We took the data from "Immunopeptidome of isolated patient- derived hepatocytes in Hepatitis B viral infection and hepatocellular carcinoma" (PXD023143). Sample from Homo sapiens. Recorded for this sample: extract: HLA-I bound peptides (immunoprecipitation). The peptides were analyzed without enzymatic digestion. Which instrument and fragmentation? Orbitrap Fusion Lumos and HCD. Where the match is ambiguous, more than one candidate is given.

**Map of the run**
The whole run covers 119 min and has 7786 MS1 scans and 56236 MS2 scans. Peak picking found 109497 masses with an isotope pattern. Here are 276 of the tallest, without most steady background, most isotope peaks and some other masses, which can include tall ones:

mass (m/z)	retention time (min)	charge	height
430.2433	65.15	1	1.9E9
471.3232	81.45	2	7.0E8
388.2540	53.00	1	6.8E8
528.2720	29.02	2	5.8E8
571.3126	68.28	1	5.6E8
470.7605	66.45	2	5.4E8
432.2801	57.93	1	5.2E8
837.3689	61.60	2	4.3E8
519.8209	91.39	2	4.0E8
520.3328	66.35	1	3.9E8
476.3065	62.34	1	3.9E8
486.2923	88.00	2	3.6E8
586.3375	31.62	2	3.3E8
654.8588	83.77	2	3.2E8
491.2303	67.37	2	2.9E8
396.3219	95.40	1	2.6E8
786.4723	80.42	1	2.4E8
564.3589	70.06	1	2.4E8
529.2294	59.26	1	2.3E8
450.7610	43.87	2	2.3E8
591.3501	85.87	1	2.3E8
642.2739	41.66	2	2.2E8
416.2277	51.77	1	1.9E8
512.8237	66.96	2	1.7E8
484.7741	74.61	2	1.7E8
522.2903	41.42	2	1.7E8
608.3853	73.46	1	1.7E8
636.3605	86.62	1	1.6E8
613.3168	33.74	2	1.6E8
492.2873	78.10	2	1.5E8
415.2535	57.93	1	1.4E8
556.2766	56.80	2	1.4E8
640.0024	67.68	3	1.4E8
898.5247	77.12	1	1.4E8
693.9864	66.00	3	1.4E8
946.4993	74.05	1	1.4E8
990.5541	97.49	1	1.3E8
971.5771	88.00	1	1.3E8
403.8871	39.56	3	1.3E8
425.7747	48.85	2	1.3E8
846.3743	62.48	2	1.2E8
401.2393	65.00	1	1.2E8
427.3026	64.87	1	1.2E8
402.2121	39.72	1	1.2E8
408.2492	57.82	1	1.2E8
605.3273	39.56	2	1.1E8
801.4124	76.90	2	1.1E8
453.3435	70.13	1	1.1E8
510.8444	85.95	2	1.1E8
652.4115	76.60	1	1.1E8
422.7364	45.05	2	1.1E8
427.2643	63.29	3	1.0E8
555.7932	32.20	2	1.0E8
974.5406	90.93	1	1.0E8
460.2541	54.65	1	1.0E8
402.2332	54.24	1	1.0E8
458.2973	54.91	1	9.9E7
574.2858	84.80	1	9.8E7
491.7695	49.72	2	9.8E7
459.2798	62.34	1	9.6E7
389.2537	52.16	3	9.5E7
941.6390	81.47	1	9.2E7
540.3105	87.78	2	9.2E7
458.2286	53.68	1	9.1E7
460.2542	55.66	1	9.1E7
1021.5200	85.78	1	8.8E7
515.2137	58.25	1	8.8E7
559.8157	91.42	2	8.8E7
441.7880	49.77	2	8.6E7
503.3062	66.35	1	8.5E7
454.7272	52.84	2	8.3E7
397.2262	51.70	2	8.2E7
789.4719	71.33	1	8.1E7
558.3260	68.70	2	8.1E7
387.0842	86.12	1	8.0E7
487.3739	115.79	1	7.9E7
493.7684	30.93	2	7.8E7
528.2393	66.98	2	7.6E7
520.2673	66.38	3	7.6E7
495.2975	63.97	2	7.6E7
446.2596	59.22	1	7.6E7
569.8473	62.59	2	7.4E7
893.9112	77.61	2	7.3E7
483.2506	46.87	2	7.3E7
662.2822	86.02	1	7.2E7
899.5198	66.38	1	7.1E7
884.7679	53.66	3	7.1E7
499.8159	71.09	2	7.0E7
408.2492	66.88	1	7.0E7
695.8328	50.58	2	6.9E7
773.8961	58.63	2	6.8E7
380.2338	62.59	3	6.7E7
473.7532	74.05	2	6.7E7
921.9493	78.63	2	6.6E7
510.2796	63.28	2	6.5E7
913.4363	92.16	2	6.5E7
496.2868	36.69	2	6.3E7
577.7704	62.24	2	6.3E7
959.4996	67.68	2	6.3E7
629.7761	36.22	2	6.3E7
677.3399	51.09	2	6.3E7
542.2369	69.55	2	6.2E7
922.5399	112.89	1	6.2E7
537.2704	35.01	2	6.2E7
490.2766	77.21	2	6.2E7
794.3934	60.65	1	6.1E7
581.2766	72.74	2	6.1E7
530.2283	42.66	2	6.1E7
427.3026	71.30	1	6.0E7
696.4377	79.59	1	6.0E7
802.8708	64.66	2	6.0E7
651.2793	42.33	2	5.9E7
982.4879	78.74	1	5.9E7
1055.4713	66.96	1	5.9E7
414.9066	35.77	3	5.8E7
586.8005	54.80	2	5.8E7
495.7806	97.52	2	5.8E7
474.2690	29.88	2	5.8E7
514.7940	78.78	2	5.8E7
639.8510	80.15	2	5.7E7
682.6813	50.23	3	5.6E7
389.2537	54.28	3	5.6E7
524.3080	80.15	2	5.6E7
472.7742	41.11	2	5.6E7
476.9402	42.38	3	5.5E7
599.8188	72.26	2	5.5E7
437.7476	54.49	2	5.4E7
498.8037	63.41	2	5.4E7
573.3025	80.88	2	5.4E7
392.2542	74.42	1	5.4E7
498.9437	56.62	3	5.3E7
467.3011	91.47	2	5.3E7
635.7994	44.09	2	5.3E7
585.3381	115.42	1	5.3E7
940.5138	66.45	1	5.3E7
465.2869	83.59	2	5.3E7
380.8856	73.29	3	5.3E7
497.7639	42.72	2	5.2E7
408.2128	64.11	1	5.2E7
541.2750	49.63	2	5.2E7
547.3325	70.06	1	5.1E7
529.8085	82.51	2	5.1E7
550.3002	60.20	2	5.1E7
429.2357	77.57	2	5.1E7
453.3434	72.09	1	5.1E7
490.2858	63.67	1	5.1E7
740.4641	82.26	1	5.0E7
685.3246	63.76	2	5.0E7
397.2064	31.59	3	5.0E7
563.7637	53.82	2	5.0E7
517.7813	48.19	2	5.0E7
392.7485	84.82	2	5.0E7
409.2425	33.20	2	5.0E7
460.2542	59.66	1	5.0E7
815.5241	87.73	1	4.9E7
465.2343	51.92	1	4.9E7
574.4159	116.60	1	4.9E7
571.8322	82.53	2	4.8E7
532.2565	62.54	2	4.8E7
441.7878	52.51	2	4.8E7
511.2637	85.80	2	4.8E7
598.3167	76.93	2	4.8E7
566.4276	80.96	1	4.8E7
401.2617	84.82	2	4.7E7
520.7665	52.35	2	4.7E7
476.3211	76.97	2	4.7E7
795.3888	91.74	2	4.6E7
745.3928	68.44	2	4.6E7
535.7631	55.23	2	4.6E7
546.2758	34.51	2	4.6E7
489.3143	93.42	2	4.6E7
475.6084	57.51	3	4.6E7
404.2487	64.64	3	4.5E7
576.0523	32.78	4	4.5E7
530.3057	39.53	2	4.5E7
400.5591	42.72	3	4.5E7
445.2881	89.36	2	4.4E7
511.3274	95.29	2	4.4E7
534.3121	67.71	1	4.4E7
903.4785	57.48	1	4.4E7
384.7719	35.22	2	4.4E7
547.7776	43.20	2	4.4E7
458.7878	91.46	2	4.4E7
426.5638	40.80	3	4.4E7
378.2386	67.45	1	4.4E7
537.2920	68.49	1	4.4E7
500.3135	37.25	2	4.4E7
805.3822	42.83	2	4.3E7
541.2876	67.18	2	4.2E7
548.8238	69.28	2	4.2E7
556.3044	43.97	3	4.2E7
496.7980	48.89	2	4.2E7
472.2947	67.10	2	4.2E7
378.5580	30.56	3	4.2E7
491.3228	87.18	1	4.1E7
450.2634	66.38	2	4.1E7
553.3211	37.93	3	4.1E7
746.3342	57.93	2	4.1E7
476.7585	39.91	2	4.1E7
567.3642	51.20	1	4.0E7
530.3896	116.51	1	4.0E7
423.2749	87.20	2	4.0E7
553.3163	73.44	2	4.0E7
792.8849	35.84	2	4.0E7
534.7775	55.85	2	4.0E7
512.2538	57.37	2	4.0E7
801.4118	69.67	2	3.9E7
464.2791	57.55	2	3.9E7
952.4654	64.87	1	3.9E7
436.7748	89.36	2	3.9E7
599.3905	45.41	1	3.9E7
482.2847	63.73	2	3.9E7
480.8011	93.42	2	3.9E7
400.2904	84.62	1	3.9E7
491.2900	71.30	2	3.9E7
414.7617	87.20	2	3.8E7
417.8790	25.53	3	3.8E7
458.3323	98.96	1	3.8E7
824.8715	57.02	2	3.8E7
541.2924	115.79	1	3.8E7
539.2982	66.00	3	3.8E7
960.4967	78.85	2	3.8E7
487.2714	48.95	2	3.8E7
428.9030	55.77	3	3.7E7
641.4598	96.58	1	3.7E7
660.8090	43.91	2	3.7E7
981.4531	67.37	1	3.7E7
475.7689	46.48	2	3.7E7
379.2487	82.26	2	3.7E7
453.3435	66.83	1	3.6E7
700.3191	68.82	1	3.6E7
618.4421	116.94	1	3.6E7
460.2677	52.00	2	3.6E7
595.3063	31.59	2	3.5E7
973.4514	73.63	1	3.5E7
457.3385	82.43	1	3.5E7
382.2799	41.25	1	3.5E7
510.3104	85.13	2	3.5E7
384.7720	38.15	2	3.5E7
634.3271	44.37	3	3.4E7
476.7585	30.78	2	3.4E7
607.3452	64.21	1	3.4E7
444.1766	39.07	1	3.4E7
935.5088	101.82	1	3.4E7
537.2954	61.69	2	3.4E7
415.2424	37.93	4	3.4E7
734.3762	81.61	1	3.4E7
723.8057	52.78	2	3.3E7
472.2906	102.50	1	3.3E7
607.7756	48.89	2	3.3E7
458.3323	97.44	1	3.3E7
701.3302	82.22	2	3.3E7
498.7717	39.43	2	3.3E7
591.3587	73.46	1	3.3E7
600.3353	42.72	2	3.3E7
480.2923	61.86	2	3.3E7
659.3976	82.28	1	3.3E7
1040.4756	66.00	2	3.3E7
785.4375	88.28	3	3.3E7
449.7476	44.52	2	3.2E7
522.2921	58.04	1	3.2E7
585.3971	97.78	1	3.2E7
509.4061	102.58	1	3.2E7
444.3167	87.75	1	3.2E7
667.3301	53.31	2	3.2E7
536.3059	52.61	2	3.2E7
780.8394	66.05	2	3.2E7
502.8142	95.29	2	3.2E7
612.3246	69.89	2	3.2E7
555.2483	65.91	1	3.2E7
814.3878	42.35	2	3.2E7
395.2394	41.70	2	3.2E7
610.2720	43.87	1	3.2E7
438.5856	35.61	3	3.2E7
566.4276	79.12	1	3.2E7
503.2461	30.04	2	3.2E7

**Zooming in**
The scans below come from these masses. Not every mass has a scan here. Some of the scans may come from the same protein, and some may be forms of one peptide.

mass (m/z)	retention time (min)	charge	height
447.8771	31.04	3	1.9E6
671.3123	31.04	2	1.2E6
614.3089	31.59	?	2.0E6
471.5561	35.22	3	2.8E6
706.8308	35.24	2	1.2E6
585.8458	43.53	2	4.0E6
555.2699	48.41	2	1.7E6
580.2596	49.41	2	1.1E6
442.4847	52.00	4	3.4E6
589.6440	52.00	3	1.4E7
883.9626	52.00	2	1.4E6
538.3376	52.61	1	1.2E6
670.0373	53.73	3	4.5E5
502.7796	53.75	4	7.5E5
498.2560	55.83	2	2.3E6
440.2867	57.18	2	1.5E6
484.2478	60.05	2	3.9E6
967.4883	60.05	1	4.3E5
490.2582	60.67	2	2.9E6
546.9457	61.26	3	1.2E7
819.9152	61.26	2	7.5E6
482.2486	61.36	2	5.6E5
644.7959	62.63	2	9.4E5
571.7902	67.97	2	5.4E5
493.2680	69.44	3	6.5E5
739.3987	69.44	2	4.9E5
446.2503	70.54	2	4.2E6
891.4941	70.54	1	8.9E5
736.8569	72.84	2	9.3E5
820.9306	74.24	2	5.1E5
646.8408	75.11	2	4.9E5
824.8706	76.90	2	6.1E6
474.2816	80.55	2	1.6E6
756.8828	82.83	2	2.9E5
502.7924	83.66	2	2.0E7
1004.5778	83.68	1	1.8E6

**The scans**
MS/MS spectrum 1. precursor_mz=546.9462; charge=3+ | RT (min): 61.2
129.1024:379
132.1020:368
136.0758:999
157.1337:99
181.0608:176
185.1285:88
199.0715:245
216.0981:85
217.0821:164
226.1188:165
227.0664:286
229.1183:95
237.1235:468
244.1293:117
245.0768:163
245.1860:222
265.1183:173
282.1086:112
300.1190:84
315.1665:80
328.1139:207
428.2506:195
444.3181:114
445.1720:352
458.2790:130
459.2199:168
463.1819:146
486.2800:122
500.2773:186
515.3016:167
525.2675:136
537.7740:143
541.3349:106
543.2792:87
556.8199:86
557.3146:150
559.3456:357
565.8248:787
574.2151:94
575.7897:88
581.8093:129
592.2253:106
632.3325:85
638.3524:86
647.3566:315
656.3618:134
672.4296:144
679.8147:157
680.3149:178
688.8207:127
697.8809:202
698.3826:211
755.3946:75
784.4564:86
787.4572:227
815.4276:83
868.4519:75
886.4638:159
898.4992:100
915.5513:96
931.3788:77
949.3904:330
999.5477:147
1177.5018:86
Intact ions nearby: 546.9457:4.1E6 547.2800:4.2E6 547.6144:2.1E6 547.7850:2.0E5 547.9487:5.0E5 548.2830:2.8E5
Labelled peaks:
132.1020  y(1)
245.1860  y(2)
444.3181  y(4)
559.3456  y(5)
672.4296  y(6)
787.4572  y(7)
915.5513  y(8)
458.2790  y(8)++
515.3016  y(9)++
565.8248  y(10)++
647.3566  y(11)++
697.8809  y(12)++
755.3946  y(13)++
245.0768  b(2)
541.3349  y(5)-H2O
556.8199  y(10)-H2O++
557.3146  y(10)-NH3++
638.3524  y(11)-H2O++
227.0664  b(2)-H2O
328.1139  b(3)-H2O
592.2253  b(5)-H2O
949.3904  b(8)-H2O
1177.5018  b(10)-H2O
688.8207  b(12)-H2O++
217.0821  a(2)
157.1337  AL-CO internal
185.1285  AL internal
216.0981  TN internal
229.1183  DL internal
237.1235  TY-CO internal
244.1293  KD internal
265.1183  TY internal
315.1665  DKA internal
428.2506  LDKA internal
459.2199  TNKD internal
136.0758  immonium Y
698.3826  y(12)++ M+1
Peptide call: EDTYTNKDLDKALL (99%)

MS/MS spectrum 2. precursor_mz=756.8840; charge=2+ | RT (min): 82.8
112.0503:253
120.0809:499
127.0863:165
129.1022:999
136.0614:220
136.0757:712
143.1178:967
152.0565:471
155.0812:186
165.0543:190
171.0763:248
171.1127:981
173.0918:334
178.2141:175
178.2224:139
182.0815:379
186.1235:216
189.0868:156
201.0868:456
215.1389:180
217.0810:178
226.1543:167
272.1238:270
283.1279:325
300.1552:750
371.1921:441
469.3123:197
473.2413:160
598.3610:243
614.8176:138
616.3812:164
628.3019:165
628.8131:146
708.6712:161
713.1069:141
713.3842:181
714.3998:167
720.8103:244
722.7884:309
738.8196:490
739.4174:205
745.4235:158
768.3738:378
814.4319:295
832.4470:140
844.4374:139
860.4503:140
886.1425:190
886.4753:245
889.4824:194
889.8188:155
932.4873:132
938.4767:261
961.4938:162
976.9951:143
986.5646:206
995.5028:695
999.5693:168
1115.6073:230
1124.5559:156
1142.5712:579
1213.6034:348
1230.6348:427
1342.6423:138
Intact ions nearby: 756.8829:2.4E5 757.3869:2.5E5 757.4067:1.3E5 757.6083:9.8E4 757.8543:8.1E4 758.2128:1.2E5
Labelled peaks:
182.0815  y(1)
283.1279  y(2)
768.3738  y(6)
938.4767  y(8)
995.5028  y(9)
1142.5712  y(10)
1213.6034  y(11)
1342.6423  y(12)
171.1127  b(2)
300.1552  b(3)
371.1921  b(4)
986.5646  b(10)
1115.6073  b(11)
1230.6348  b(12)
1124.5559  y(10)-H2O
143.1178  a(2)
173.0918  EA-CO internal
189.0868  DT-CO internal
201.0868  EA internal
217.0810  DT internal
120.0809  immonium F
136.0757  immonium Y
Peptide call: GLEAFGGLKLEDTY (99%)

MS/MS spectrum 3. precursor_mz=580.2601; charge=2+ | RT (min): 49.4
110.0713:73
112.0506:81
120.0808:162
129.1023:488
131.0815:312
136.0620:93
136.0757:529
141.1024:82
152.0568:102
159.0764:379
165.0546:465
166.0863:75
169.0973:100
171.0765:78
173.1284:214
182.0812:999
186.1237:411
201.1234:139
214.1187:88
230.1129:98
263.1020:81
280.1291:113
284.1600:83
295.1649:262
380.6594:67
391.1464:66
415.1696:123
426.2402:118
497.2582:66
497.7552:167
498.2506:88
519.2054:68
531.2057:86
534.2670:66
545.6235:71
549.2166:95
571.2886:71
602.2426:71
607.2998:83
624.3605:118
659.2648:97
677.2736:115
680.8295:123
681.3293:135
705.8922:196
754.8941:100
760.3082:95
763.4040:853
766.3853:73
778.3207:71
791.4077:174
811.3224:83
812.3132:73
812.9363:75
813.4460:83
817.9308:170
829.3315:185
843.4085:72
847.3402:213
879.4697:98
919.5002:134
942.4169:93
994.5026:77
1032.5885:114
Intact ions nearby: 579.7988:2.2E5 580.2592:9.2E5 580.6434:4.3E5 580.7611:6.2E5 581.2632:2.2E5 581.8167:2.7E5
Labelled peaks:
182.0812  y(1)
295.1649  y(2)
159.0764  b(2)
549.2166  b(6)
677.2736  b(7)
778.3207  b(8)
531.2057  b(6)-H2O
659.2648  b(7)-H2O
760.3082  b(8)-H2O
847.3402  b(9)-H2O
131.0815  a(2)
391.1464  SSDT internal
136.0757  immonium Y
Peptide call: SASSDTQTSLY (99%)

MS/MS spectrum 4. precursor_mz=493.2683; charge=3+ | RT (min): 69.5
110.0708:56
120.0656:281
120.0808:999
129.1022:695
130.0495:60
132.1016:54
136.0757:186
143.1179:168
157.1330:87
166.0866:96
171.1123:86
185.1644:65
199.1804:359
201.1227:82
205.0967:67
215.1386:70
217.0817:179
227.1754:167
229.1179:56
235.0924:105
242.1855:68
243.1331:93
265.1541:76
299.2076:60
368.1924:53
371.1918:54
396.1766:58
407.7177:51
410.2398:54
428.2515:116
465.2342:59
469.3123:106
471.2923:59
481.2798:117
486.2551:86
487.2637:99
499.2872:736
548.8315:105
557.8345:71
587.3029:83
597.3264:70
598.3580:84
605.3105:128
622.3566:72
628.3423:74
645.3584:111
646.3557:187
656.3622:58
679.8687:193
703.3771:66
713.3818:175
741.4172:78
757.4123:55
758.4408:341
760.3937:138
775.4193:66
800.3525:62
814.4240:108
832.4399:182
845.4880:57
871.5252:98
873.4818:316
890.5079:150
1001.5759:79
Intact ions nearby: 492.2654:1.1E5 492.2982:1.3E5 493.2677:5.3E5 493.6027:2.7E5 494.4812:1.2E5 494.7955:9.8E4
Labelled peaks:
120.0656  y(1)
235.0924  y(2)
605.3105  y(5)
775.4193  y(7)
832.4399  y(8)
299.2076  b(3)
428.2515  b(4)
499.2872  b(5)
646.3557  b(6)
703.3771  b(7)
760.3937  b(8)
873.4818  b(9)
1001.5759  b(10)
557.8345  b(11)++
622.3566  b(12)++
679.8687  b(13)++
217.0817  y(2)-H2O
587.3029  y(5)-H2O
757.4123  y(7)-H2O
814.4240  y(8)-H2O
407.7177  y(8)-H2O++
410.2398  b(4)-H2O
481.2798  b(5)-H2O
628.3423  b(6)-H2O
548.8315  b(11)-H2O++
471.2923  a(5)
845.4880  a(9)
487.2637  parent-H2O+++
143.1179  GL-CO internal
171.1123  GL internal
205.0967  FG internal
215.1386  LE-CO internal
242.1855  LK internal
243.1331  LE internal
371.1918  GLEA internal
486.2551  KLED internal
120.0808  immonium F
Peptide call: KGLEAFGGLKLEDT (99%)

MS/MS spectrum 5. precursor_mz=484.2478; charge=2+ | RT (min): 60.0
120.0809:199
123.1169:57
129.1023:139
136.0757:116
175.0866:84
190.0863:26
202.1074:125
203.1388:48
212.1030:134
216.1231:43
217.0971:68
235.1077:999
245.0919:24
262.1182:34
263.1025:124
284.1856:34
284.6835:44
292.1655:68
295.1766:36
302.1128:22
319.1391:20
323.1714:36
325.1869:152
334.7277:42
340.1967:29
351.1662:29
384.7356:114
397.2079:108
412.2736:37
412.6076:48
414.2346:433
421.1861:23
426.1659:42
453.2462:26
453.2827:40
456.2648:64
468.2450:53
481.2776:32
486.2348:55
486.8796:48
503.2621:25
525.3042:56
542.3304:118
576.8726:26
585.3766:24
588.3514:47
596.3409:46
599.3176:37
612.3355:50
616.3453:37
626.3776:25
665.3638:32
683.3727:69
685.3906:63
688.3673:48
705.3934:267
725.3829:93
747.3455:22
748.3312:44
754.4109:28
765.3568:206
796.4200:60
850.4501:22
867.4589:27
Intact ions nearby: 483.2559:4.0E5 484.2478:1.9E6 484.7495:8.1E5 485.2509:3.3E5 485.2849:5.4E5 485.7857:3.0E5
Labelled peaks:
203.1388  y(2)
414.2346  y(4)
542.3304  y(5)
705.3934  y(6)
263.1025  b(2)
426.1659  b(3)
765.3568  b(6)
397.2079  y(4)-NH3
525.3042  y(5)-NH3
688.3673  y(6)-NH3
245.0919  b(2)-H2O
747.3455  b(6)-H2O
748.3312  b(6)-NH3
235.1077  a(2)
212.1030  PN internal
292.1655  YK internal
325.1869  PNL internal
340.1967  KPN internal
453.2827  KPNL internal
503.2621  YKPN internal
120.0809  immonium F
136.0757  immonium Y
Peptide call: DFYKPNLA (99%)

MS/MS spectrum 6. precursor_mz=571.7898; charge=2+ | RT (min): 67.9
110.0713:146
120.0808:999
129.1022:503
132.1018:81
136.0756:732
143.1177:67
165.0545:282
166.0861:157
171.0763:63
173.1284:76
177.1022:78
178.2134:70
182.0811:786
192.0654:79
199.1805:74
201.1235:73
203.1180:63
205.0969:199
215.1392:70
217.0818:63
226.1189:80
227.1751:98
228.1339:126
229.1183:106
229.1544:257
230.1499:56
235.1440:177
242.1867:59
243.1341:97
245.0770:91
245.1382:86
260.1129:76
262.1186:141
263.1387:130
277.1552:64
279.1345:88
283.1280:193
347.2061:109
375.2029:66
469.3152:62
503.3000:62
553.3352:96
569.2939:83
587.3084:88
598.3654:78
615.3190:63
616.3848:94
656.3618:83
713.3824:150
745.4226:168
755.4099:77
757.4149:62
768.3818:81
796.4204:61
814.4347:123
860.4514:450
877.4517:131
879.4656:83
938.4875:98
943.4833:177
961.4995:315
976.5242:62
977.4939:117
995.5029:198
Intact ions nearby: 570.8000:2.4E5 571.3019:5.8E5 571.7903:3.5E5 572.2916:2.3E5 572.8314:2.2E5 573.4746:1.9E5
Relative to scan 2, the neutral mass is about 370.19 Da lighter. Recurring here: scan 2's y(1), y(2), y(6), y(8) and y(9). Shifted by that mass: that scan's b(10) to 616.3848 (b(6) here), b(11) to 745.4226 (b(7) here), b(12) to 860.4514 (b(8) here).
Labelled peaks:
182.0811  y(1)
283.1280  y(2)
768.3818  y(6)
938.4875  y(8)
995.5029  y(9)
205.0969  b(2)
262.1186  b(3)
375.2029  b(4)
503.3000  b(5)
616.3848  b(6)
745.4226  b(7)
860.4514  b(8)
961.4995  b(9)
977.4939  y(9)-H2O
598.3654  b(6)-H2O
943.4833  b(9)-H2O
177.1022  a(2)
347.2061  a(4)
215.1392  LE-CO internal
217.0818  DT internal
228.1339  GGL internal
242.1867  LK internal
243.1341  LE internal
245.0770  ED internal
120.0808  immonium F
136.0756  immonium Y
Peptide call: FGGLKLEDTY (99%)

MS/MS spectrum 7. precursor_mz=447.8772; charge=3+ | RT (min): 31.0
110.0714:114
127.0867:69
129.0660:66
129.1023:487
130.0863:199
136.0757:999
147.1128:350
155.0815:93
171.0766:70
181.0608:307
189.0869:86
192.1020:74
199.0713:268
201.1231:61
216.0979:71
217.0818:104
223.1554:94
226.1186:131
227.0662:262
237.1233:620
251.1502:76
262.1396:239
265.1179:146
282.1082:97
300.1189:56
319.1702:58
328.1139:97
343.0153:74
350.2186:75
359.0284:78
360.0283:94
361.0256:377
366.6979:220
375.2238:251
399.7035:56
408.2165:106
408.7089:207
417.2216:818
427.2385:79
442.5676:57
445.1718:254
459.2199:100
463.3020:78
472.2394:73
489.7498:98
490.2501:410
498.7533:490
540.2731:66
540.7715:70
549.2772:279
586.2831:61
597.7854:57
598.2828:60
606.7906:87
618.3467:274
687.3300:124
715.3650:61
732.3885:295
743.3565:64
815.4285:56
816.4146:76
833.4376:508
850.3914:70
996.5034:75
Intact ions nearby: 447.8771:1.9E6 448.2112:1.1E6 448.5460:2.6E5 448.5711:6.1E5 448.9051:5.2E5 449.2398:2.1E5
Compared with scan 1, this peptide measures about 297.21 Da lighter. Moved by the same mass: scan 1's y(4) to 147.1128 (y(1) here), y(5) to 262.1396 (y(2) here), y(6) to 375.2238 (y(3) here), y(7) to 490.2501 (y(4) here), y(8) to 618.3467 (y(5) here).
Labelled peaks:
147.1128  y(1)
262.1396  y(2)
375.2238  y(3)
490.2501  y(4)
618.3467  y(5)
732.3885  y(6)
366.6979  y(6)++
833.4376  y(7)
417.2216  y(7)++
996.5034  y(8)
498.7533  y(8)++
549.2772  y(9)++
606.7906  y(10)++
129.1023  y(1)-H2O
130.0863  y(1)-NH3
472.2394  y(4)-H2O
715.3650  y(6)-NH3
815.4285  y(7)-H2O
816.4146  y(7)-NH3
408.2165  y(7)-H2O++
408.7089  y(7)-NH3++
489.7498  y(8)-H2O++
540.2731  y(9)-H2O++
597.7854  y(10)-H2O++
598.2828  y(10)-NH3++
227.0662  b(2)-H2O
328.1139  b(3)-H2O
217.0818  a(2)
216.0979  TN internal
237.1233  TY-CO internal
265.1179  TY internal
459.2199  TNKD internal
136.0757  immonium Y
540.7715  y(9)-H2O++ M+1
Peptide call: EDTYTNKDLDK (99%)

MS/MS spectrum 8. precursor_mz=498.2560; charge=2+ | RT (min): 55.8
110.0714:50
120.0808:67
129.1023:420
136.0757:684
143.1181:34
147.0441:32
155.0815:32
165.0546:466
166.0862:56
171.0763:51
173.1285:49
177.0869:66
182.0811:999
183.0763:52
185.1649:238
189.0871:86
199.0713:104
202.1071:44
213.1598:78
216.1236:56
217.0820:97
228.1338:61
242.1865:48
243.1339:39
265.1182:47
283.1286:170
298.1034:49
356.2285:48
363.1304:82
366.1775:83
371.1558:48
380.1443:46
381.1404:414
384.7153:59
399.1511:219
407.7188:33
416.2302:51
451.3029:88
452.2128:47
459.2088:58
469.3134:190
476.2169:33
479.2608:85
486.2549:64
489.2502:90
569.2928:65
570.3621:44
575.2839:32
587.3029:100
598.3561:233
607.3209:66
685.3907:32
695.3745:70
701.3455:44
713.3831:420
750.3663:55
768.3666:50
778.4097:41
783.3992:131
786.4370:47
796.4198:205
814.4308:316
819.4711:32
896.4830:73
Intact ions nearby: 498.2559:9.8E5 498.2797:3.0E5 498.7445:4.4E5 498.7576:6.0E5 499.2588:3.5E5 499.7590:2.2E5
Compared with scan 6, the neutral mass is about 147.07 Da lighter. The peaks in common include scan 6's y(1) and y(2). Shifted by that mass: scan 6's b(4) to 228.1338 (b(3) here), b(5) to 356.2285 (b(4) here), b(6) to 469.3134 (b(5) here), b(7) to 598.3561 (b(6) here), b(8) to 713.3831 (b(7) here).
Labelled peaks:
182.0811  y(1)
283.1286  y(2)
228.1338  b(3)
356.2285  b(4)
469.3134  b(5)
598.3561  b(6)
713.3831  b(7)
814.4308  b(8)
407.7188  b(8)++
265.1182  y(2)-H2O
380.1443  y(3)-H2O
750.3663  y(6)-H2O
451.3029  b(5)-H2O
695.3745  b(7)-H2O
796.4198  b(8)-H2O
570.3621  a(6)
685.3907  a(7)
786.4370  a(8)
489.2502  parent-H2O++
189.0871  DT-CO internal
199.0713  DT-H2O internal
217.0820  DT internal
242.1865  LK internal
243.1339  LE internal
459.2088  LEDT internal
486.2549  KLED internal
136.0757  immonium Y
Peptide call: GGLKLEDTY (99%)

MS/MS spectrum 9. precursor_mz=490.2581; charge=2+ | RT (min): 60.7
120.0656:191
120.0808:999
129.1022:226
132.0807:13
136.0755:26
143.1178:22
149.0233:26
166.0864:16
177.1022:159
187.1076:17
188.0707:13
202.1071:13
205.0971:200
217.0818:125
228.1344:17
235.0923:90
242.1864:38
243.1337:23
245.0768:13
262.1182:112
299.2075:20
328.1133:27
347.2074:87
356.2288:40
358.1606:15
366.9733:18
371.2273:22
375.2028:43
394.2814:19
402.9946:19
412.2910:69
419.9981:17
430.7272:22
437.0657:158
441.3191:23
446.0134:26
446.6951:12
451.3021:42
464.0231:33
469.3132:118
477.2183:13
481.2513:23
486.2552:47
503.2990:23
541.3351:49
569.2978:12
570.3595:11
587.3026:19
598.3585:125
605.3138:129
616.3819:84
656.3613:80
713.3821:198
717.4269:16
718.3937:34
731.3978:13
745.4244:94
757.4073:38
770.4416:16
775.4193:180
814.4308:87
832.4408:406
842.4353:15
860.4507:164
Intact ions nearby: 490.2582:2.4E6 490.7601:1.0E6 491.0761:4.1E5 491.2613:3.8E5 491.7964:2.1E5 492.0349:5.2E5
Against scan 6, the neutral mass is about 163.06 Da lighter. Recurring here: that scan's b(2), b(3), b(4), b(5), b(6), b(7) and b(8). Moved by the same mass: scan 6's y(2) to 120.0656 (y(1) here), y(6) to 605.3138 (y(5) here), y(8) to 775.4193 (y(7) here), y(9) to 832.4408 (y(8) here).
Labelled peaks:
120.0656  y(1)
235.0923  y(2)
477.2183  y(4)
605.3138  y(5)
718.3937  y(6)
775.4193  y(7)
832.4408  y(8)
205.0971  b(2)
262.1182  b(3)
375.2028  b(4)
503.2990  b(5)
616.3819  b(6)
745.4244  b(7)
860.4507  b(8)
430.7272  b(8)++
217.0818  y(2)-H2O
587.3026  y(5)-H2O
757.4073  y(7)-H2O
814.4308  y(8)-H2O
842.4353  b(8)-H2O
177.1022  a(2)
347.2074  a(4)
717.4269  a(7)
481.2513  parent-H2O++
228.1344  GGL internal
242.1864  LK internal
243.1337  LE internal
245.0768  ED internal
299.2075  GLK internal
356.2288  GGLK internal
358.1606  LED internal
371.2273  KLE internal
412.2910  GLKL internal
486.2552  KLED internal
120.0808  immonium F
Peptide call: FGGLKLEDT (99%)

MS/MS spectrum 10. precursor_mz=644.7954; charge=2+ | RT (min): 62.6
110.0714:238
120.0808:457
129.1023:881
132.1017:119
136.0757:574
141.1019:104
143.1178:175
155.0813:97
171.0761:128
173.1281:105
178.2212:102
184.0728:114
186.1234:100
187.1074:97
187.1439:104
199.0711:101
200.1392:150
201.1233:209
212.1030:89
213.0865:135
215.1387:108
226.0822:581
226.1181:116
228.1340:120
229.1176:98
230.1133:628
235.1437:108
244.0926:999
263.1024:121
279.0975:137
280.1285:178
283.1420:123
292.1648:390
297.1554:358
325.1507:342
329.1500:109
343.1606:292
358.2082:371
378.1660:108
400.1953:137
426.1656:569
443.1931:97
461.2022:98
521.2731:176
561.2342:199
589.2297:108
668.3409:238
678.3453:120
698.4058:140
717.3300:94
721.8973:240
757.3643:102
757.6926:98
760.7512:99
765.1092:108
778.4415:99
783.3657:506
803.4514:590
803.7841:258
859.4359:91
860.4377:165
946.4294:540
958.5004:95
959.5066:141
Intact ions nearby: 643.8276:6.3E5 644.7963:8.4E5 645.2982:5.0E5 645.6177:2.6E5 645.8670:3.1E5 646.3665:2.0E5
Labelled peaks:
230.1133  y(2)
358.2082  y(3)
521.2731  y(4)
668.3409  y(5)
783.3657  y(6)
946.4294  y(7)
244.0926  b(2)
343.1606  b(3)
212.1030  y(2)-H2O
213.0865  y(2)-NH3
226.0822  b(2)-H2O
325.1507  b(3)-H2O
263.1024  DF internal
279.0975  YD internal
292.1648  YK internal
378.1660  VYD internal
426.1656  YDF internal
589.2297  YDFY internal
120.0808  immonium F
136.0757  immonium Y
Peptide call: ENVYDFYKPN (99%)

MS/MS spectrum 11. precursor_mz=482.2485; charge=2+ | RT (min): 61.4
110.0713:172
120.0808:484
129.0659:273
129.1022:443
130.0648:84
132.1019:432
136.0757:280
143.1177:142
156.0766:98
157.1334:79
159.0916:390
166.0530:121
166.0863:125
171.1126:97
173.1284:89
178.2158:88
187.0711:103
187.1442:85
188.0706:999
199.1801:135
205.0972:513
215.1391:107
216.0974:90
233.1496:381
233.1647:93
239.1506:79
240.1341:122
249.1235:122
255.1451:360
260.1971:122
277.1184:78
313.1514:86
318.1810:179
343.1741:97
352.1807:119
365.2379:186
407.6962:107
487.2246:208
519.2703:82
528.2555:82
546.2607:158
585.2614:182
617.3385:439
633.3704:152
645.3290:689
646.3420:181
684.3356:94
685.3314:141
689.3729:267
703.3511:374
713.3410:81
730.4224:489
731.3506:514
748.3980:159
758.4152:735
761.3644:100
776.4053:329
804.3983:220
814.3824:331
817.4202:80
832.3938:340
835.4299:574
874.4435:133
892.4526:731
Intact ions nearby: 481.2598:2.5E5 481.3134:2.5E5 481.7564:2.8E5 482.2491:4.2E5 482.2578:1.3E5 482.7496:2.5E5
Labelled peaks:
132.1019  y(1)
233.1496  y(2)
633.3704  y(5)
748.3980  y(6)
835.4299  y(7)
892.4526  y(8)
129.0659  b(2)
216.0974  b(3)
487.2246  b(5)
731.3506  b(7)
832.3938  b(8)
215.1391  y(2)-H2O
817.4202  y(7)-H2O
874.4435  y(8)-H2O
713.3410  b(7)-H2O
814.3824  b(8)-H2O
407.6962  b(8)-H2O++
703.3511  a(7)
804.3983  a(8)
120.0808  immonium F
Peptide call: AGSDRPFTL (99%)

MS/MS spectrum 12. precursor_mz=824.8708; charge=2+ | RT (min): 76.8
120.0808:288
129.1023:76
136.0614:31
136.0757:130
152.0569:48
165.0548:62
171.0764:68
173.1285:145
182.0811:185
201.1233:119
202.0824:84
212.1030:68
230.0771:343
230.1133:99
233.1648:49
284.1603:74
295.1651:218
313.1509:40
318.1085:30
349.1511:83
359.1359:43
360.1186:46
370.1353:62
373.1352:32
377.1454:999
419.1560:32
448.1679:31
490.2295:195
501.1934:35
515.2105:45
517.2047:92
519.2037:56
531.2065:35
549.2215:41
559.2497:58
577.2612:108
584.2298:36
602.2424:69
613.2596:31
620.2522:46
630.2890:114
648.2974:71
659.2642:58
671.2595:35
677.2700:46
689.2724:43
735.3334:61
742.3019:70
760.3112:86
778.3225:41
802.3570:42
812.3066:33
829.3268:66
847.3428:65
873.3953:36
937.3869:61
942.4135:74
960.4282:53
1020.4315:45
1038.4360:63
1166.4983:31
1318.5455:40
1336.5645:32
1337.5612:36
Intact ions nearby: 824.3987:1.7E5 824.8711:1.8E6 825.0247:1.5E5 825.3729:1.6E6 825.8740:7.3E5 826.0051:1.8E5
Relative to scan 3, the neutral mass is about 489.22 Da heavier. The peaks in common include that scan's y(1) and y(2). Shifted by that mass: scan 3's b(2) to 648.2974 (b(6) here), b(6) to 1038.4360 (b(10) here), b(7) to 1166.4983 (b(11) here).
Labelled peaks:
182.0811  y(1)
295.1651  y(2)
230.0771  b(2)
377.1454  b(3)
490.2295  b(4)
577.2612  b(5)
648.2974  b(6)
735.3334  b(7)
937.3869  b(9)
1038.4360  b(10)
1166.4983  b(11)
359.1359  b(3)-H2O
360.1186  b(3)-NH3
559.2497  b(5)-H2O
630.2890  b(6)-H2O
1020.4315  b(10)-H2O
1336.5645  b(13)-H2O
202.0824  a(2)
349.1511  a(3)
173.1285  LS-CO internal
201.1233  LS internal
212.1030  TQ-H2O internal
230.1133  TQ internal
120.0808  immonium F
136.0757  immonium Y
1337.5612  b(13)-H2O M+1
Peptide call: NDFLSASSDTQTSLY (99%)

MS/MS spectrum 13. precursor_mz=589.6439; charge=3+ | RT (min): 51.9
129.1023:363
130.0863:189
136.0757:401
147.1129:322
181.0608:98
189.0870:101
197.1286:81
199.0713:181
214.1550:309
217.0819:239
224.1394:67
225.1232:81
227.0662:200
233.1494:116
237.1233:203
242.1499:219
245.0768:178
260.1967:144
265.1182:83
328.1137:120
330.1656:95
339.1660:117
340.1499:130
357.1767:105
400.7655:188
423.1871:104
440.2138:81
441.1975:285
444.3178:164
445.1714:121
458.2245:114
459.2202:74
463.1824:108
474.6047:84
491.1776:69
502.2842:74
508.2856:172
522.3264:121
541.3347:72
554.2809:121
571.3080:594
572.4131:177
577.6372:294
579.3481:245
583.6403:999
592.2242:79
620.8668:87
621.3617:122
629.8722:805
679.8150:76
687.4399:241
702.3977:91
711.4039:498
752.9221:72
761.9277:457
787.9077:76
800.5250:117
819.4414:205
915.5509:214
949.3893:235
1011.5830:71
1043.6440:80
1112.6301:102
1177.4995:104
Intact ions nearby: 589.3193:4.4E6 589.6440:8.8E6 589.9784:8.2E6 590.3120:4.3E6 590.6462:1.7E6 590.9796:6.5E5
Compared with scan 1, the neutral mass is about 128.09 Da heavier. Recurring here: scan 1's b(2). Shifted by that mass: scan 1's y(1) to 260.1967 (y(2) here), y(4) to 572.4131 (y(5) here), y(5) to 687.4399 (y(6) here), y(6) to 800.5250 (y(7) here), y(7) to 915.5509 (y(8) here).
Labelled peaks:
147.1129  y(1)
260.1967  y(2)
444.3178  y(4)
572.4131  y(5)
687.4399  y(6)
800.5250  y(7)
400.7655  y(7)++
915.5509  y(8)
1043.6440  y(9)
522.3264  y(9)++
579.3481  y(10)++
629.8722  y(11)++
711.4039  y(12)++
474.6047  y(12)+++
761.9277  y(13)++
508.2856  y(13)+++
819.4414  y(14)++
245.0768  b(2)
129.1023  y(1)-H2O
130.0863  y(1)-NH3
620.8668  y(11)-H2O++
621.3617  y(11)-NH3++
702.3977  y(12)-H2O++
752.9221  y(13)-H2O++
227.0662  b(2)-H2O
328.1137  b(3)-H2O
491.1776  b(4)-H2O
592.2242  b(5)-H2O
949.3893  b(8)-H2O
1177.4995  b(10)-H2O
217.0819  a(2)
583.6403  parent-H2O+++
237.1233  TY-CO internal
265.1182  TY internal
459.2202  TNKD internal
136.0757  immonium Y
Peptide call: EDTYTNKDLDKALLK (99%)

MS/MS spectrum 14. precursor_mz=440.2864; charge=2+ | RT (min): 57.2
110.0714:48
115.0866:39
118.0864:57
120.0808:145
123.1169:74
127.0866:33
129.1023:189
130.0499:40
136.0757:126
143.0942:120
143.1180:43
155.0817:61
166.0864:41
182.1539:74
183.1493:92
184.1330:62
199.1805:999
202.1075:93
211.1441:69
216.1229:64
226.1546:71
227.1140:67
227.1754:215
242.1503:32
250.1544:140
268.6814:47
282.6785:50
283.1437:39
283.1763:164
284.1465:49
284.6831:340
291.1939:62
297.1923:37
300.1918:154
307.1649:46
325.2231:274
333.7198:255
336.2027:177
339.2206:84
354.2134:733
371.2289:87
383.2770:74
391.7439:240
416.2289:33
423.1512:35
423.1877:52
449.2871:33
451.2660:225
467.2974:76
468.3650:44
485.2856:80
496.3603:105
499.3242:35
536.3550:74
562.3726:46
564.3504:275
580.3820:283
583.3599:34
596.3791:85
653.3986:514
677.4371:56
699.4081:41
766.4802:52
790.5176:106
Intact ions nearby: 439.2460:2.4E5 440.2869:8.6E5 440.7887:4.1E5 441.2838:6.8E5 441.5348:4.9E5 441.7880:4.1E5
Labelled peaks:
300.1918  y(3)
371.2289  y(4)
499.3242  y(5)
596.3791  y(6)
653.3986  y(7)
766.4802  y(8)
227.1754  b(2)
580.3820  b(6)
677.4371  b(7)
339.2206  b(7)++
790.5176  b(8)
562.3726  b(6)-H2O
199.1805  a(2)
283.1763  GPK internal
297.1923  PKA internal
354.2134  GPKA internal
Peptide call: LIGPKAPLA (99%)

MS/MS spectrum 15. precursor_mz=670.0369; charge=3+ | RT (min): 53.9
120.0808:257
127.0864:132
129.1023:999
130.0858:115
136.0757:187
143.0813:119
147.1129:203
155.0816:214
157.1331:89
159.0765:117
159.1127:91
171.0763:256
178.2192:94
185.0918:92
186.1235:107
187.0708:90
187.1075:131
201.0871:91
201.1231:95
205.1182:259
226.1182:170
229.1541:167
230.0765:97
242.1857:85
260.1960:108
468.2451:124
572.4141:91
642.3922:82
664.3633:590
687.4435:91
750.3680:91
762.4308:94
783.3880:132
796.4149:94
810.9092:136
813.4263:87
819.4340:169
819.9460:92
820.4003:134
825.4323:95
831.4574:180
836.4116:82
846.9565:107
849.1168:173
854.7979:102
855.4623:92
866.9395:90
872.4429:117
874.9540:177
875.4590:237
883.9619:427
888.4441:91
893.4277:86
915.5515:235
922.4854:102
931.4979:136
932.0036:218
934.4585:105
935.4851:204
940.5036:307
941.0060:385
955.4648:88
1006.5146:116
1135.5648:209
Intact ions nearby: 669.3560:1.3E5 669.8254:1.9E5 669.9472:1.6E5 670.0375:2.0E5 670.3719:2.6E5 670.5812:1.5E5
Relative to scan 13, this peptide measures about 241.18 Da heavier. The peaks in common include scan 13's y(1), y(2), y(5), y(6), y(8) and y(14)++.
Labelled peaks:
147.1129  y(1)
260.1960  y(2)
572.4141  y(5)
687.4435  y(6)
915.5515  y(8)
819.4340  y(14)++
883.9619  y(15)++
940.5036  y(16)++
242.1857  b(2)
750.3680  b(6)
874.9540  b(15)++
931.4979  b(16)++
129.1023  y(1)-H2O
130.0858  y(1)-NH3
875.4590  y(15)-NH3++
468.2451  b(4)-H2O
922.4854  b(16)-H2O++
664.3633  parent-NH3+++
136.0757  immonium Y
932.0036  b(16)++ M+1
941.0060  y(16)++ M+1
Peptide call: KLEDTYTNKDLDKALLK (99%)

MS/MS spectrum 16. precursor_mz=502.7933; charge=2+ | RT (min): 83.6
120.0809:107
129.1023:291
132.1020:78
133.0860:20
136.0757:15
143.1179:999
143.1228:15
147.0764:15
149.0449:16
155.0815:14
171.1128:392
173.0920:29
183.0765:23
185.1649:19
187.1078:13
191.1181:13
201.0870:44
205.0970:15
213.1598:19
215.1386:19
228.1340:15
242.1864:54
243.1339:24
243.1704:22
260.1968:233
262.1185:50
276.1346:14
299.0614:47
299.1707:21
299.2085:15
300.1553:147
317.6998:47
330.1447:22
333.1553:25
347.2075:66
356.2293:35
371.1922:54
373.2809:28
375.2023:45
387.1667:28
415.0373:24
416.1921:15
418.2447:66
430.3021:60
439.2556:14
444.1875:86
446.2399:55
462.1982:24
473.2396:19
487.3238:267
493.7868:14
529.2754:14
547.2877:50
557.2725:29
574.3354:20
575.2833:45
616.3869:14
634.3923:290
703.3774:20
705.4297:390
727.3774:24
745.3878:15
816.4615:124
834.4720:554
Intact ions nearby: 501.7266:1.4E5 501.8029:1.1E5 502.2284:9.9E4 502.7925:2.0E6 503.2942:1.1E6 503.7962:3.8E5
Relative to scan 2, this peptide measures about 508.18 Da lighter. The peaks in common include scan 2's b(2), b(3) and b(4). Moved by the same mass: that scan's y(6) to 260.1968 (y(2) here), y(8) to 430.3021 (y(4) here), y(9) to 487.3238 (y(5) here), y(10) to 634.3923 (y(6) here), y(11) to 705.4297 (y(7) here).
Labelled peaks:
132.1020  y(1)
260.1968  y(2)
373.2809  y(3)
430.3021  y(4)
487.3238  y(5)
634.3923  y(6)
317.6998  y(6)++
705.4297  y(7)
834.4720  y(8)
171.1128  b(2)
300.1553  b(3)
371.1922  b(4)
575.2833  b(6)
745.3878  b(8)
242.1864  y(2)-H2O
243.1704  y(2)-NH3
816.4615  y(8)-H2O
557.2725  b(6)-H2O
727.3774  b(8)-H2O
143.1179  a(2)
547.2877  a(6)
493.7868  parent-H2O++
173.0920  EA-CO internal
183.0765  EA-H2O internal
201.0870  EA internal
205.0970  FG internal
215.1386  LE-CO internal
228.1340  GGL internal
243.1339  LE internal
262.1185  FGG internal
276.1346  AFG internal
299.2085  GLK internal
333.1553  AFGG internal
356.2293  GGLK internal
375.2023  FGGL internal
120.0809  immonium F
Peptide call: GLEAFGGLKL (99%)

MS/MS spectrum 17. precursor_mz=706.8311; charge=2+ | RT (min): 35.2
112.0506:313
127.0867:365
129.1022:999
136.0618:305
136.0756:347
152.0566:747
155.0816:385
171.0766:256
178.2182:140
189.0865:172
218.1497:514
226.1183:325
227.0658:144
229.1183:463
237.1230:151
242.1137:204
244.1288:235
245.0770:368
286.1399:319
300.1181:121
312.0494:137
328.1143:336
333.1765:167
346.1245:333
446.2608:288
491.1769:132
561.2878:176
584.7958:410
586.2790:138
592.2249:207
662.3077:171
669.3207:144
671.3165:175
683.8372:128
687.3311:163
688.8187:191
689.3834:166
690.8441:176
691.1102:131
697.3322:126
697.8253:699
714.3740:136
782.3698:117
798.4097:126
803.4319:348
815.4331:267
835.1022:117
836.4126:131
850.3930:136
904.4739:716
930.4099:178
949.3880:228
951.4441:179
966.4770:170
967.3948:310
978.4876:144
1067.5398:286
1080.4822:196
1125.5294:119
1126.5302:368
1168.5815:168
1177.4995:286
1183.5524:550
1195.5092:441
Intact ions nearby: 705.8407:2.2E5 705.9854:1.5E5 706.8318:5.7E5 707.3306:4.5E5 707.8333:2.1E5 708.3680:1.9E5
Relative to scan 7, the neutral mass is about 71.04 Da heavier. Shifted by that mass: scan 7's y(1) to 218.1497 (y(2) here), y(2) to 333.1765 (y(3) here), y(3) to 446.2608 (y(4) here), y(4) to 561.2878 (y(5) here), y(5) to 689.3834 (y(6) here).
Labelled peaks:
218.1497  y(2)
333.1765  y(3)
446.2608  y(4)
561.2878  y(5)
689.3834  y(6)
803.4319  y(7)
904.4739  y(8)
1067.5398  y(9)
1168.5815  y(10)
584.7958  y(10)++
245.0770  b(2)
346.1245  b(3)
967.3948  b(8)
1080.4822  b(9)
1195.5092  b(10)
662.3077  b(11)++
227.0658  b(2)-H2O
328.1143  b(3)-H2O
491.1769  b(4)-H2O
592.2249  b(5)-H2O
949.3880  b(8)-H2O
1177.4995  b(10)-H2O
697.8253  parent-H2O++
229.1183  DL internal
244.1288  KD internal
136.0756  immonium Y
Peptide call: EDTYTNKDLDKA (99%)

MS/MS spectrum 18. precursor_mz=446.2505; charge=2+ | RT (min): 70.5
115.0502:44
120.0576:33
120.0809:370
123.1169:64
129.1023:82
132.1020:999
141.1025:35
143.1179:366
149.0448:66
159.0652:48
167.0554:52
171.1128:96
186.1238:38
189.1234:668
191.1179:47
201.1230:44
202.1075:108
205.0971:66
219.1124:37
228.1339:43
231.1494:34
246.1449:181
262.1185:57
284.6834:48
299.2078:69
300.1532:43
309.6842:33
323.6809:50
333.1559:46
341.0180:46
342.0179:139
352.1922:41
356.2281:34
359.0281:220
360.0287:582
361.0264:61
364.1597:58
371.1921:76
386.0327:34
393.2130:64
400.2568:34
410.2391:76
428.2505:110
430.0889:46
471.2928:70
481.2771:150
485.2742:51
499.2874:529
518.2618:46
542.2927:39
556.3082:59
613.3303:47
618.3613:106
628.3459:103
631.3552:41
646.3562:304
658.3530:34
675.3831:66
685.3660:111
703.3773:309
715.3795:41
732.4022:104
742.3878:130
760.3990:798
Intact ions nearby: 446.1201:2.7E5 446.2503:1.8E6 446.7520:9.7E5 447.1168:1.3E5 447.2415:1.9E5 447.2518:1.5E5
Compared with scan 4, this peptide measures about 586.30 Da lighter. Recurring here: scan 4's b(3), b(4), b(5), b(6), b(7) and b(8). Shifted by that mass: scan 4's y(7) to 189.1234 (y(2) here), y(8) to 246.1449 (y(3) here).
Labelled peaks:
132.1020  y(1)
189.1234  y(2)
246.1449  y(3)
393.2130  y(4)
186.1238  b(2)
299.2078  b(3)
428.2505  b(4)
499.2874  b(5)
646.3562  b(6)
323.6809  b(6)++
703.3773  b(7)
352.1922  b(7)++
760.3990  b(8)
171.1128  y(2)-H2O
228.1339  y(3)-H2O
410.2391  b(4)-H2O
481.2771  b(5)-H2O
628.3459  b(6)-H2O
685.3660  b(7)-H2O
742.3878  b(8)-H2O
400.2568  a(4)
471.2928  a(5)
618.3613  a(6)
675.3831  a(7)
732.4022  a(8)
115.0502  GG internal
191.1179  AF-CO internal
205.0971  FG internal
219.1124  AF internal
262.1185  FGG internal
300.1532  GLE internal
333.1559  AFGG internal
371.1921  GLEA internal
120.0809  immonium F
Peptide call: KGLEAFGGL (99%)

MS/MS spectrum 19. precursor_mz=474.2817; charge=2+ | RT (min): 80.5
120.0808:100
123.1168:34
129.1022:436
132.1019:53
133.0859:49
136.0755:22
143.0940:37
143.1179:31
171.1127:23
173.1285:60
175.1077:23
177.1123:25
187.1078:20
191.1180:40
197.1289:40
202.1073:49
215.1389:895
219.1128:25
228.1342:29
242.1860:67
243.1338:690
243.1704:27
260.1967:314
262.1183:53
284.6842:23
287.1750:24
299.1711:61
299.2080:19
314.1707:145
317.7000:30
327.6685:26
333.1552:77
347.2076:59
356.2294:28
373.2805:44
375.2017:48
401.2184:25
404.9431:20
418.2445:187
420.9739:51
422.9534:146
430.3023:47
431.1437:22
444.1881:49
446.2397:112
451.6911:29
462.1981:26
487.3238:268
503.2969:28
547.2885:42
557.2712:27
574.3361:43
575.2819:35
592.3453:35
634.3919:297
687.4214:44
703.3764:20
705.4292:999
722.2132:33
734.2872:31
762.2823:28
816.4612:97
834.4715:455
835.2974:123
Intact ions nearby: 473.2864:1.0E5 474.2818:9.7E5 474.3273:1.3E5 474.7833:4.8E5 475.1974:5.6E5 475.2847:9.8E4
Against scan 16, the neutral mass is about 57.02 Da lighter. Recurring here: scan 16's y(2), y(3), y(4), y(5), y(6), y(6)++, y(7) and y(8). Moved by the same mass: that scan's b(3) to 243.1338 (b(2) here), b(4) to 314.1707 (b(3) here).
Labelled peaks:
132.1019  y(1)
260.1967  y(2)
373.2805  y(3)
430.3023  y(4)
487.3238  y(5)
634.3919  y(6)
317.7000  y(6)++
705.4292  y(7)
834.4715  y(8)
243.1338  b(2)
314.1707  b(3)
575.2819  b(6)
816.4612  b(8)
242.1860  y(2)-H2O
243.1704  y(2)-NH3
557.2712  b(6)-H2O
215.1389  a(2)
547.2885  a(6)
143.1179  GL-CO internal
171.1127  GL internal
191.1180  AF-CO internal
219.1128  AF internal
228.1342  GGL internal
262.1183  FGG internal
299.2080  GLK internal
333.1552  AFGG internal
356.2294  GGLK internal
375.2017  FGGL internal
120.0808  immonium F
Peptide call: LEAFGGLKL (99%)

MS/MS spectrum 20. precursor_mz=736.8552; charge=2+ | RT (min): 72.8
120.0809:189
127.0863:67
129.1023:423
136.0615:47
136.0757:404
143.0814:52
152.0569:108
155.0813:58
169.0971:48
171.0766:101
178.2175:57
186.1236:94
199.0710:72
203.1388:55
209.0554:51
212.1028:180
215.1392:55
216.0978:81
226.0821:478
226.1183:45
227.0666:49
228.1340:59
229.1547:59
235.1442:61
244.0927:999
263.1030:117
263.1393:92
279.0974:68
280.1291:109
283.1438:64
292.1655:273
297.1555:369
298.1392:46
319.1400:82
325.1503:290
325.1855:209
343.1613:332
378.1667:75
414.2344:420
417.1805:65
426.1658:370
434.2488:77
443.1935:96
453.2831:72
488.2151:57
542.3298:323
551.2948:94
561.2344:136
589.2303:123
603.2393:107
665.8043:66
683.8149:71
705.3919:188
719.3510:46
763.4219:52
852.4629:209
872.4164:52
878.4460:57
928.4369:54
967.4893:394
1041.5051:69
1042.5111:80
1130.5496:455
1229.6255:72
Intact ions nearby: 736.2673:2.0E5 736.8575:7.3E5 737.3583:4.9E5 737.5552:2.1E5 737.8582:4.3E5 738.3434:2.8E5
Compared with scan 10, the neutral mass is about 184.12 Da heavier. The peaks in common include scan 10's b(2) and b(3). Shifted by that mass: scan 10's y(2) to 414.2344 (y(4) here), y(3) to 542.3298 (y(5) here), y(4) to 705.3919 (y(6) here), y(5) to 852.4629 (y(7) here), y(6) to 967.4893 (y(8) here).
Labelled peaks:
203.1388  y(2)
414.2344  y(4)
542.3298  y(5)
705.3919  y(6)
852.4629  y(7)
967.4893  y(8)
1130.5496  y(9)
1229.6255  y(10)
244.0927  b(2)
343.1613  b(3)
226.0821  b(2)-H2O
227.0666  b(2)-NH3
325.1503  b(3)-H2O
488.2151  b(4)-H2O
603.2393  b(5)-H2O
683.8149  b(11)-NH3++
216.0978  a(2)
212.1028  PN internal
228.1340  NL internal
235.1442  VY-CO internal
263.1030  DF internal
263.1393  VY internal
279.0974  YD internal
292.1655  YK internal
325.1855  PNL internal
378.1667  VYD internal
426.1658  YDF internal
453.2831  KPNL internal
589.2303  YDFY internal
120.0809  immonium F
136.0757  immonium Y
Peptide call: ENVYDFYKPNLA (99%)

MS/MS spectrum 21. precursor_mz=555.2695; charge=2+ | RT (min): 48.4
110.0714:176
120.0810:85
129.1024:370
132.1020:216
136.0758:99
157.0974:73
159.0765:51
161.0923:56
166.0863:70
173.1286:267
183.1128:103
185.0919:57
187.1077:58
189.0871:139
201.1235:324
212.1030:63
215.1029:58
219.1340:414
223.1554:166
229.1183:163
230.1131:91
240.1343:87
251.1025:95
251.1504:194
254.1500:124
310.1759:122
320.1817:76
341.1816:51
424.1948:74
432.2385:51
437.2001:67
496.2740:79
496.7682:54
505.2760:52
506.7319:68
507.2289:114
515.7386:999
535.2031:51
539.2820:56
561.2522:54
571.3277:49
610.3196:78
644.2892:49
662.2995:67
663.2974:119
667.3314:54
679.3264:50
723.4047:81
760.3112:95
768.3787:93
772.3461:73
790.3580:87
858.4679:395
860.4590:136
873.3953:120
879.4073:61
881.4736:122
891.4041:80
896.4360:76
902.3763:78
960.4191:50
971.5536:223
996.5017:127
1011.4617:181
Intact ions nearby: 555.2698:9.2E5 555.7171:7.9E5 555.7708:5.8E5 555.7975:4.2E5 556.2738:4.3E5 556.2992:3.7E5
Labelled peaks:
132.1020  y(1)
219.1340  y(2)
320.1817  y(3)
201.1235  b(2)
561.2522  b(6)
662.2995  b(7)
790.3580  b(8)
891.4041  b(9)
183.1128  b(2)-H2O
254.1500  b(3)-H2O
341.1816  b(4)-H2O
644.2892  b(7)-H2O
772.3461  b(8)-H2O
873.3953  b(9)-H2O
960.4191  b(10)-H2O
173.1286  a(2)
Peptide call: LSASSDTQTSL (99%)
Likely co-fragmented peptide: IDSALATQKY, 2+, precursor 555.30. Ions: b(2) 229.1183, y(2) 310.1759, y(4) 539.2820, y(5) 610.3196, y(6) 723.4047, y(8) 881.4736, y(9) 996.5017

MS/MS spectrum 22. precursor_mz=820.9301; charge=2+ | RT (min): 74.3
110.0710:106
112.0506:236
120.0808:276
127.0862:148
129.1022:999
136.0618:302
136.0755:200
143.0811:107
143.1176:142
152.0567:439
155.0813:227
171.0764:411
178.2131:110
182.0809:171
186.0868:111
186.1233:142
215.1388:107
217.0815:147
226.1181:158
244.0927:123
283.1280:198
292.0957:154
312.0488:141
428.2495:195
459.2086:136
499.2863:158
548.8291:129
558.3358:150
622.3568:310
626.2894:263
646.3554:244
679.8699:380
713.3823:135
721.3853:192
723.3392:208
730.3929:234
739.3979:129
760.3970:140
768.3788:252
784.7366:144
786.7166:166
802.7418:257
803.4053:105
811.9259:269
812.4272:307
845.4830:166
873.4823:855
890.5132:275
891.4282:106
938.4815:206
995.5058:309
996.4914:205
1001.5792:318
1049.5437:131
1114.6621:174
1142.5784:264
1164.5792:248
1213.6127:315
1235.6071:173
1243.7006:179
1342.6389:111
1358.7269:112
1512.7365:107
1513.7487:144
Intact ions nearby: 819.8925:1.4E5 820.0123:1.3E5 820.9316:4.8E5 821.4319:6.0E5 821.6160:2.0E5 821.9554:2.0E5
Relative to scan 2, the neutral mass is about 128.09 Da heavier. Shared peaks include scan 2's y(1), y(2), y(6), y(8), y(9), y(10), y(11) and y(12). Moved by the same mass: scan 2's b(3) to 428.2495 (b(4) here), b(4) to 499.2863 (b(5) here), b(10) to 1114.6621 (b(11) here), b(11) to 1243.7006 (b(12) here), b(12) to 1358.7269 (b(13) here).
Labelled peaks:
182.0809  y(1)
283.1280  y(2)
768.3788  y(6)
938.4815  y(8)
995.5058  y(9)
1142.5784  y(10)
1213.6127  y(11)
1342.6389  y(12)
186.1233  b(2)
428.2495  b(4)
499.2863  b(5)
646.3554  b(6)
760.3970  b(8)
873.4823  b(9)
1001.5792  b(10)
1114.6621  b(11)
1243.7006  b(12)
622.3568  b(12)++
1358.7269  b(13)
679.8699  b(13)++
730.3929  b(14)++
548.8291  b(11)-H2O++
721.3853  b(14)-H2O++
845.4830  a(9)
811.9259  parent-H2O++
217.0815  DT internal
459.2086  LEDT internal
120.0808  immonium F
136.0755  immonium Y
812.4272  parent-H2O++ M+1
Peptide call: KGLEAFGGLKLEDTY (99%)

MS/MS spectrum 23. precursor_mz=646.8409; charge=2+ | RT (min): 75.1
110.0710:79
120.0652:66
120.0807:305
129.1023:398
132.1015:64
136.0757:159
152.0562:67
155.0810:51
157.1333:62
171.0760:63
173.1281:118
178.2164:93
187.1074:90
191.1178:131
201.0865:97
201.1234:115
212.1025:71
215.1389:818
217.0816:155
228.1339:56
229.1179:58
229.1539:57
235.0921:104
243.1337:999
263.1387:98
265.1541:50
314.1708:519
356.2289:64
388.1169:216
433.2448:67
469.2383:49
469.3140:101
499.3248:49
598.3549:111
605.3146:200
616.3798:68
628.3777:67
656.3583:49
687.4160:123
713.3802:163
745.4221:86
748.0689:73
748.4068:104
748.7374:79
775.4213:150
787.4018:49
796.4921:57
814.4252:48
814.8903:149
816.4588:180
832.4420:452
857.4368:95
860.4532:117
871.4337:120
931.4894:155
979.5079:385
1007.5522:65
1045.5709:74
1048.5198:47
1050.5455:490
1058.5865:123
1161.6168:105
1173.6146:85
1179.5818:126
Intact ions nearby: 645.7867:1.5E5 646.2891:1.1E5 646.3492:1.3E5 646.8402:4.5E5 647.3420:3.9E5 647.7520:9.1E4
Relative to scan 4, this peptide measures about 185.12 Da lighter. Shared peaks include scan 4's y(1), y(2), y(5), y(7) and y(8). Moved by the same mass: that scan's b(4) to 243.1337 (b(2) here), b(5) to 314.1708 (b(3) here), b(10) to 816.4588 (b(8) here).
Labelled peaks:
120.0652  y(1)
235.0921  y(2)
605.3146  y(5)
775.4213  y(7)
832.4420  y(8)
979.5079  y(9)
1050.5455  y(10)
1179.5818  y(11)
243.1337  b(2)
314.1708  b(3)
816.4588  b(8)
1058.5865  b(10)
1173.6146  b(11)
217.0816  y(2)-H2O
814.4252  y(8)-H2O
215.1389  a(2)
201.0865  EA internal
228.1339  GGL internal
356.2289  GGLK internal
120.0807  immonium F
Peptide call: LEAFGGLKLEDT (99%)

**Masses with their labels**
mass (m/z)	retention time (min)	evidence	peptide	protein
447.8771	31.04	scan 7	EDTYTNKDLDK	HMGCS2
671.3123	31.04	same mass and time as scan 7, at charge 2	EDTYTNKDLDK	HMGCS2
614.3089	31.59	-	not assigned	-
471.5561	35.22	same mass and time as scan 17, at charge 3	EDTYTNKDLDKA	HMGCS2
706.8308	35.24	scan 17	EDTYTNKDLDKA	HMGCS2
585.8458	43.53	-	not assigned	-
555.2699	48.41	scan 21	LSASSDTQTSL	HMGCS2
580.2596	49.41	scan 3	SASSDTQTSLY	HMGCS2
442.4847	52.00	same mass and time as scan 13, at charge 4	EDTYTNKDLDKALLK	HMGCS2
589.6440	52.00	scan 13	EDTYTNKDLDKALLK	HMGCS2
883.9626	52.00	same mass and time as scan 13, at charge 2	EDTYTNKDLDKALLK	HMGCS2
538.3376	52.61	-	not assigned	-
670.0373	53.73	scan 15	KLEDTYTNKDLDKALLK	HMGCS2
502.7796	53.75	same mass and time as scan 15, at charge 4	KLEDTYTNKDLDKALLK	HMGCS2
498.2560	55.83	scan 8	GGLKLEDTY	HMGCS2
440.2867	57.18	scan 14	LIGPKAPLA	HMGCS2
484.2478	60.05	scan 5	DFYKPNLA	HMGCS2
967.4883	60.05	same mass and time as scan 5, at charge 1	DFYKPNLA	HMGCS2
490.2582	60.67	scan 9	FGGLKLEDT	HMGCS2
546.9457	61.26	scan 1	EDTYTNKDLDKALL	HMGCS2
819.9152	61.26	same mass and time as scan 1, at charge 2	EDTYTNKDLDKALL	HMGCS2
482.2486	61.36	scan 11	AGSDRPFTL	HMGCS2
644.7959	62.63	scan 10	ENVYDFYKPN	HMGCS2
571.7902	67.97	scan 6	FGGLKLEDTY	HMGCS2
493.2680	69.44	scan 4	KGLEAFGGLKLEDT	HMGCS2
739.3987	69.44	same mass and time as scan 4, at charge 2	KGLEAFGGLKLEDT	HMGCS2
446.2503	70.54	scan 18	KGLEAFGGL	HMGCS2
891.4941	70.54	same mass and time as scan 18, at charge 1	KGLEAFGGL	HMGCS2
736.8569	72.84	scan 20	ENVYDFYKPNLA	HMGCS2
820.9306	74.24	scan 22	KGLEAFGGLKLEDTY	HMGCS2
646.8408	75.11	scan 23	LEAFGGLKLEDT	HMGCS2
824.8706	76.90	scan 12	NDFLSASSDTQTSLY	HMGCS2
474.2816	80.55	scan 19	LEAFGGLKL	HMGCS2
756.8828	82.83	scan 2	GLEAFGGLKLEDTY	HMGCS2
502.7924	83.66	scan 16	GLEAFGGLKL	HMGCS2
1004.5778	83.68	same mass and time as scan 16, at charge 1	GLEAFGGLKL	HMGCS2

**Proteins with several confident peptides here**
- Scans 1, 2, 3, 4, 5, 6, 7, 8, 9, 10, 11, 12, 13, 14, 15, 16, 17, 18, 19, 20, 21, 22 and 23: 23 peptides of Hydroxymethylglutaryl-CoA synthase, mitochondrial (HMGCS2, P54868). These scans cover residues 217-225, 236-247, 284-292 and 318-358 of its 508 residues.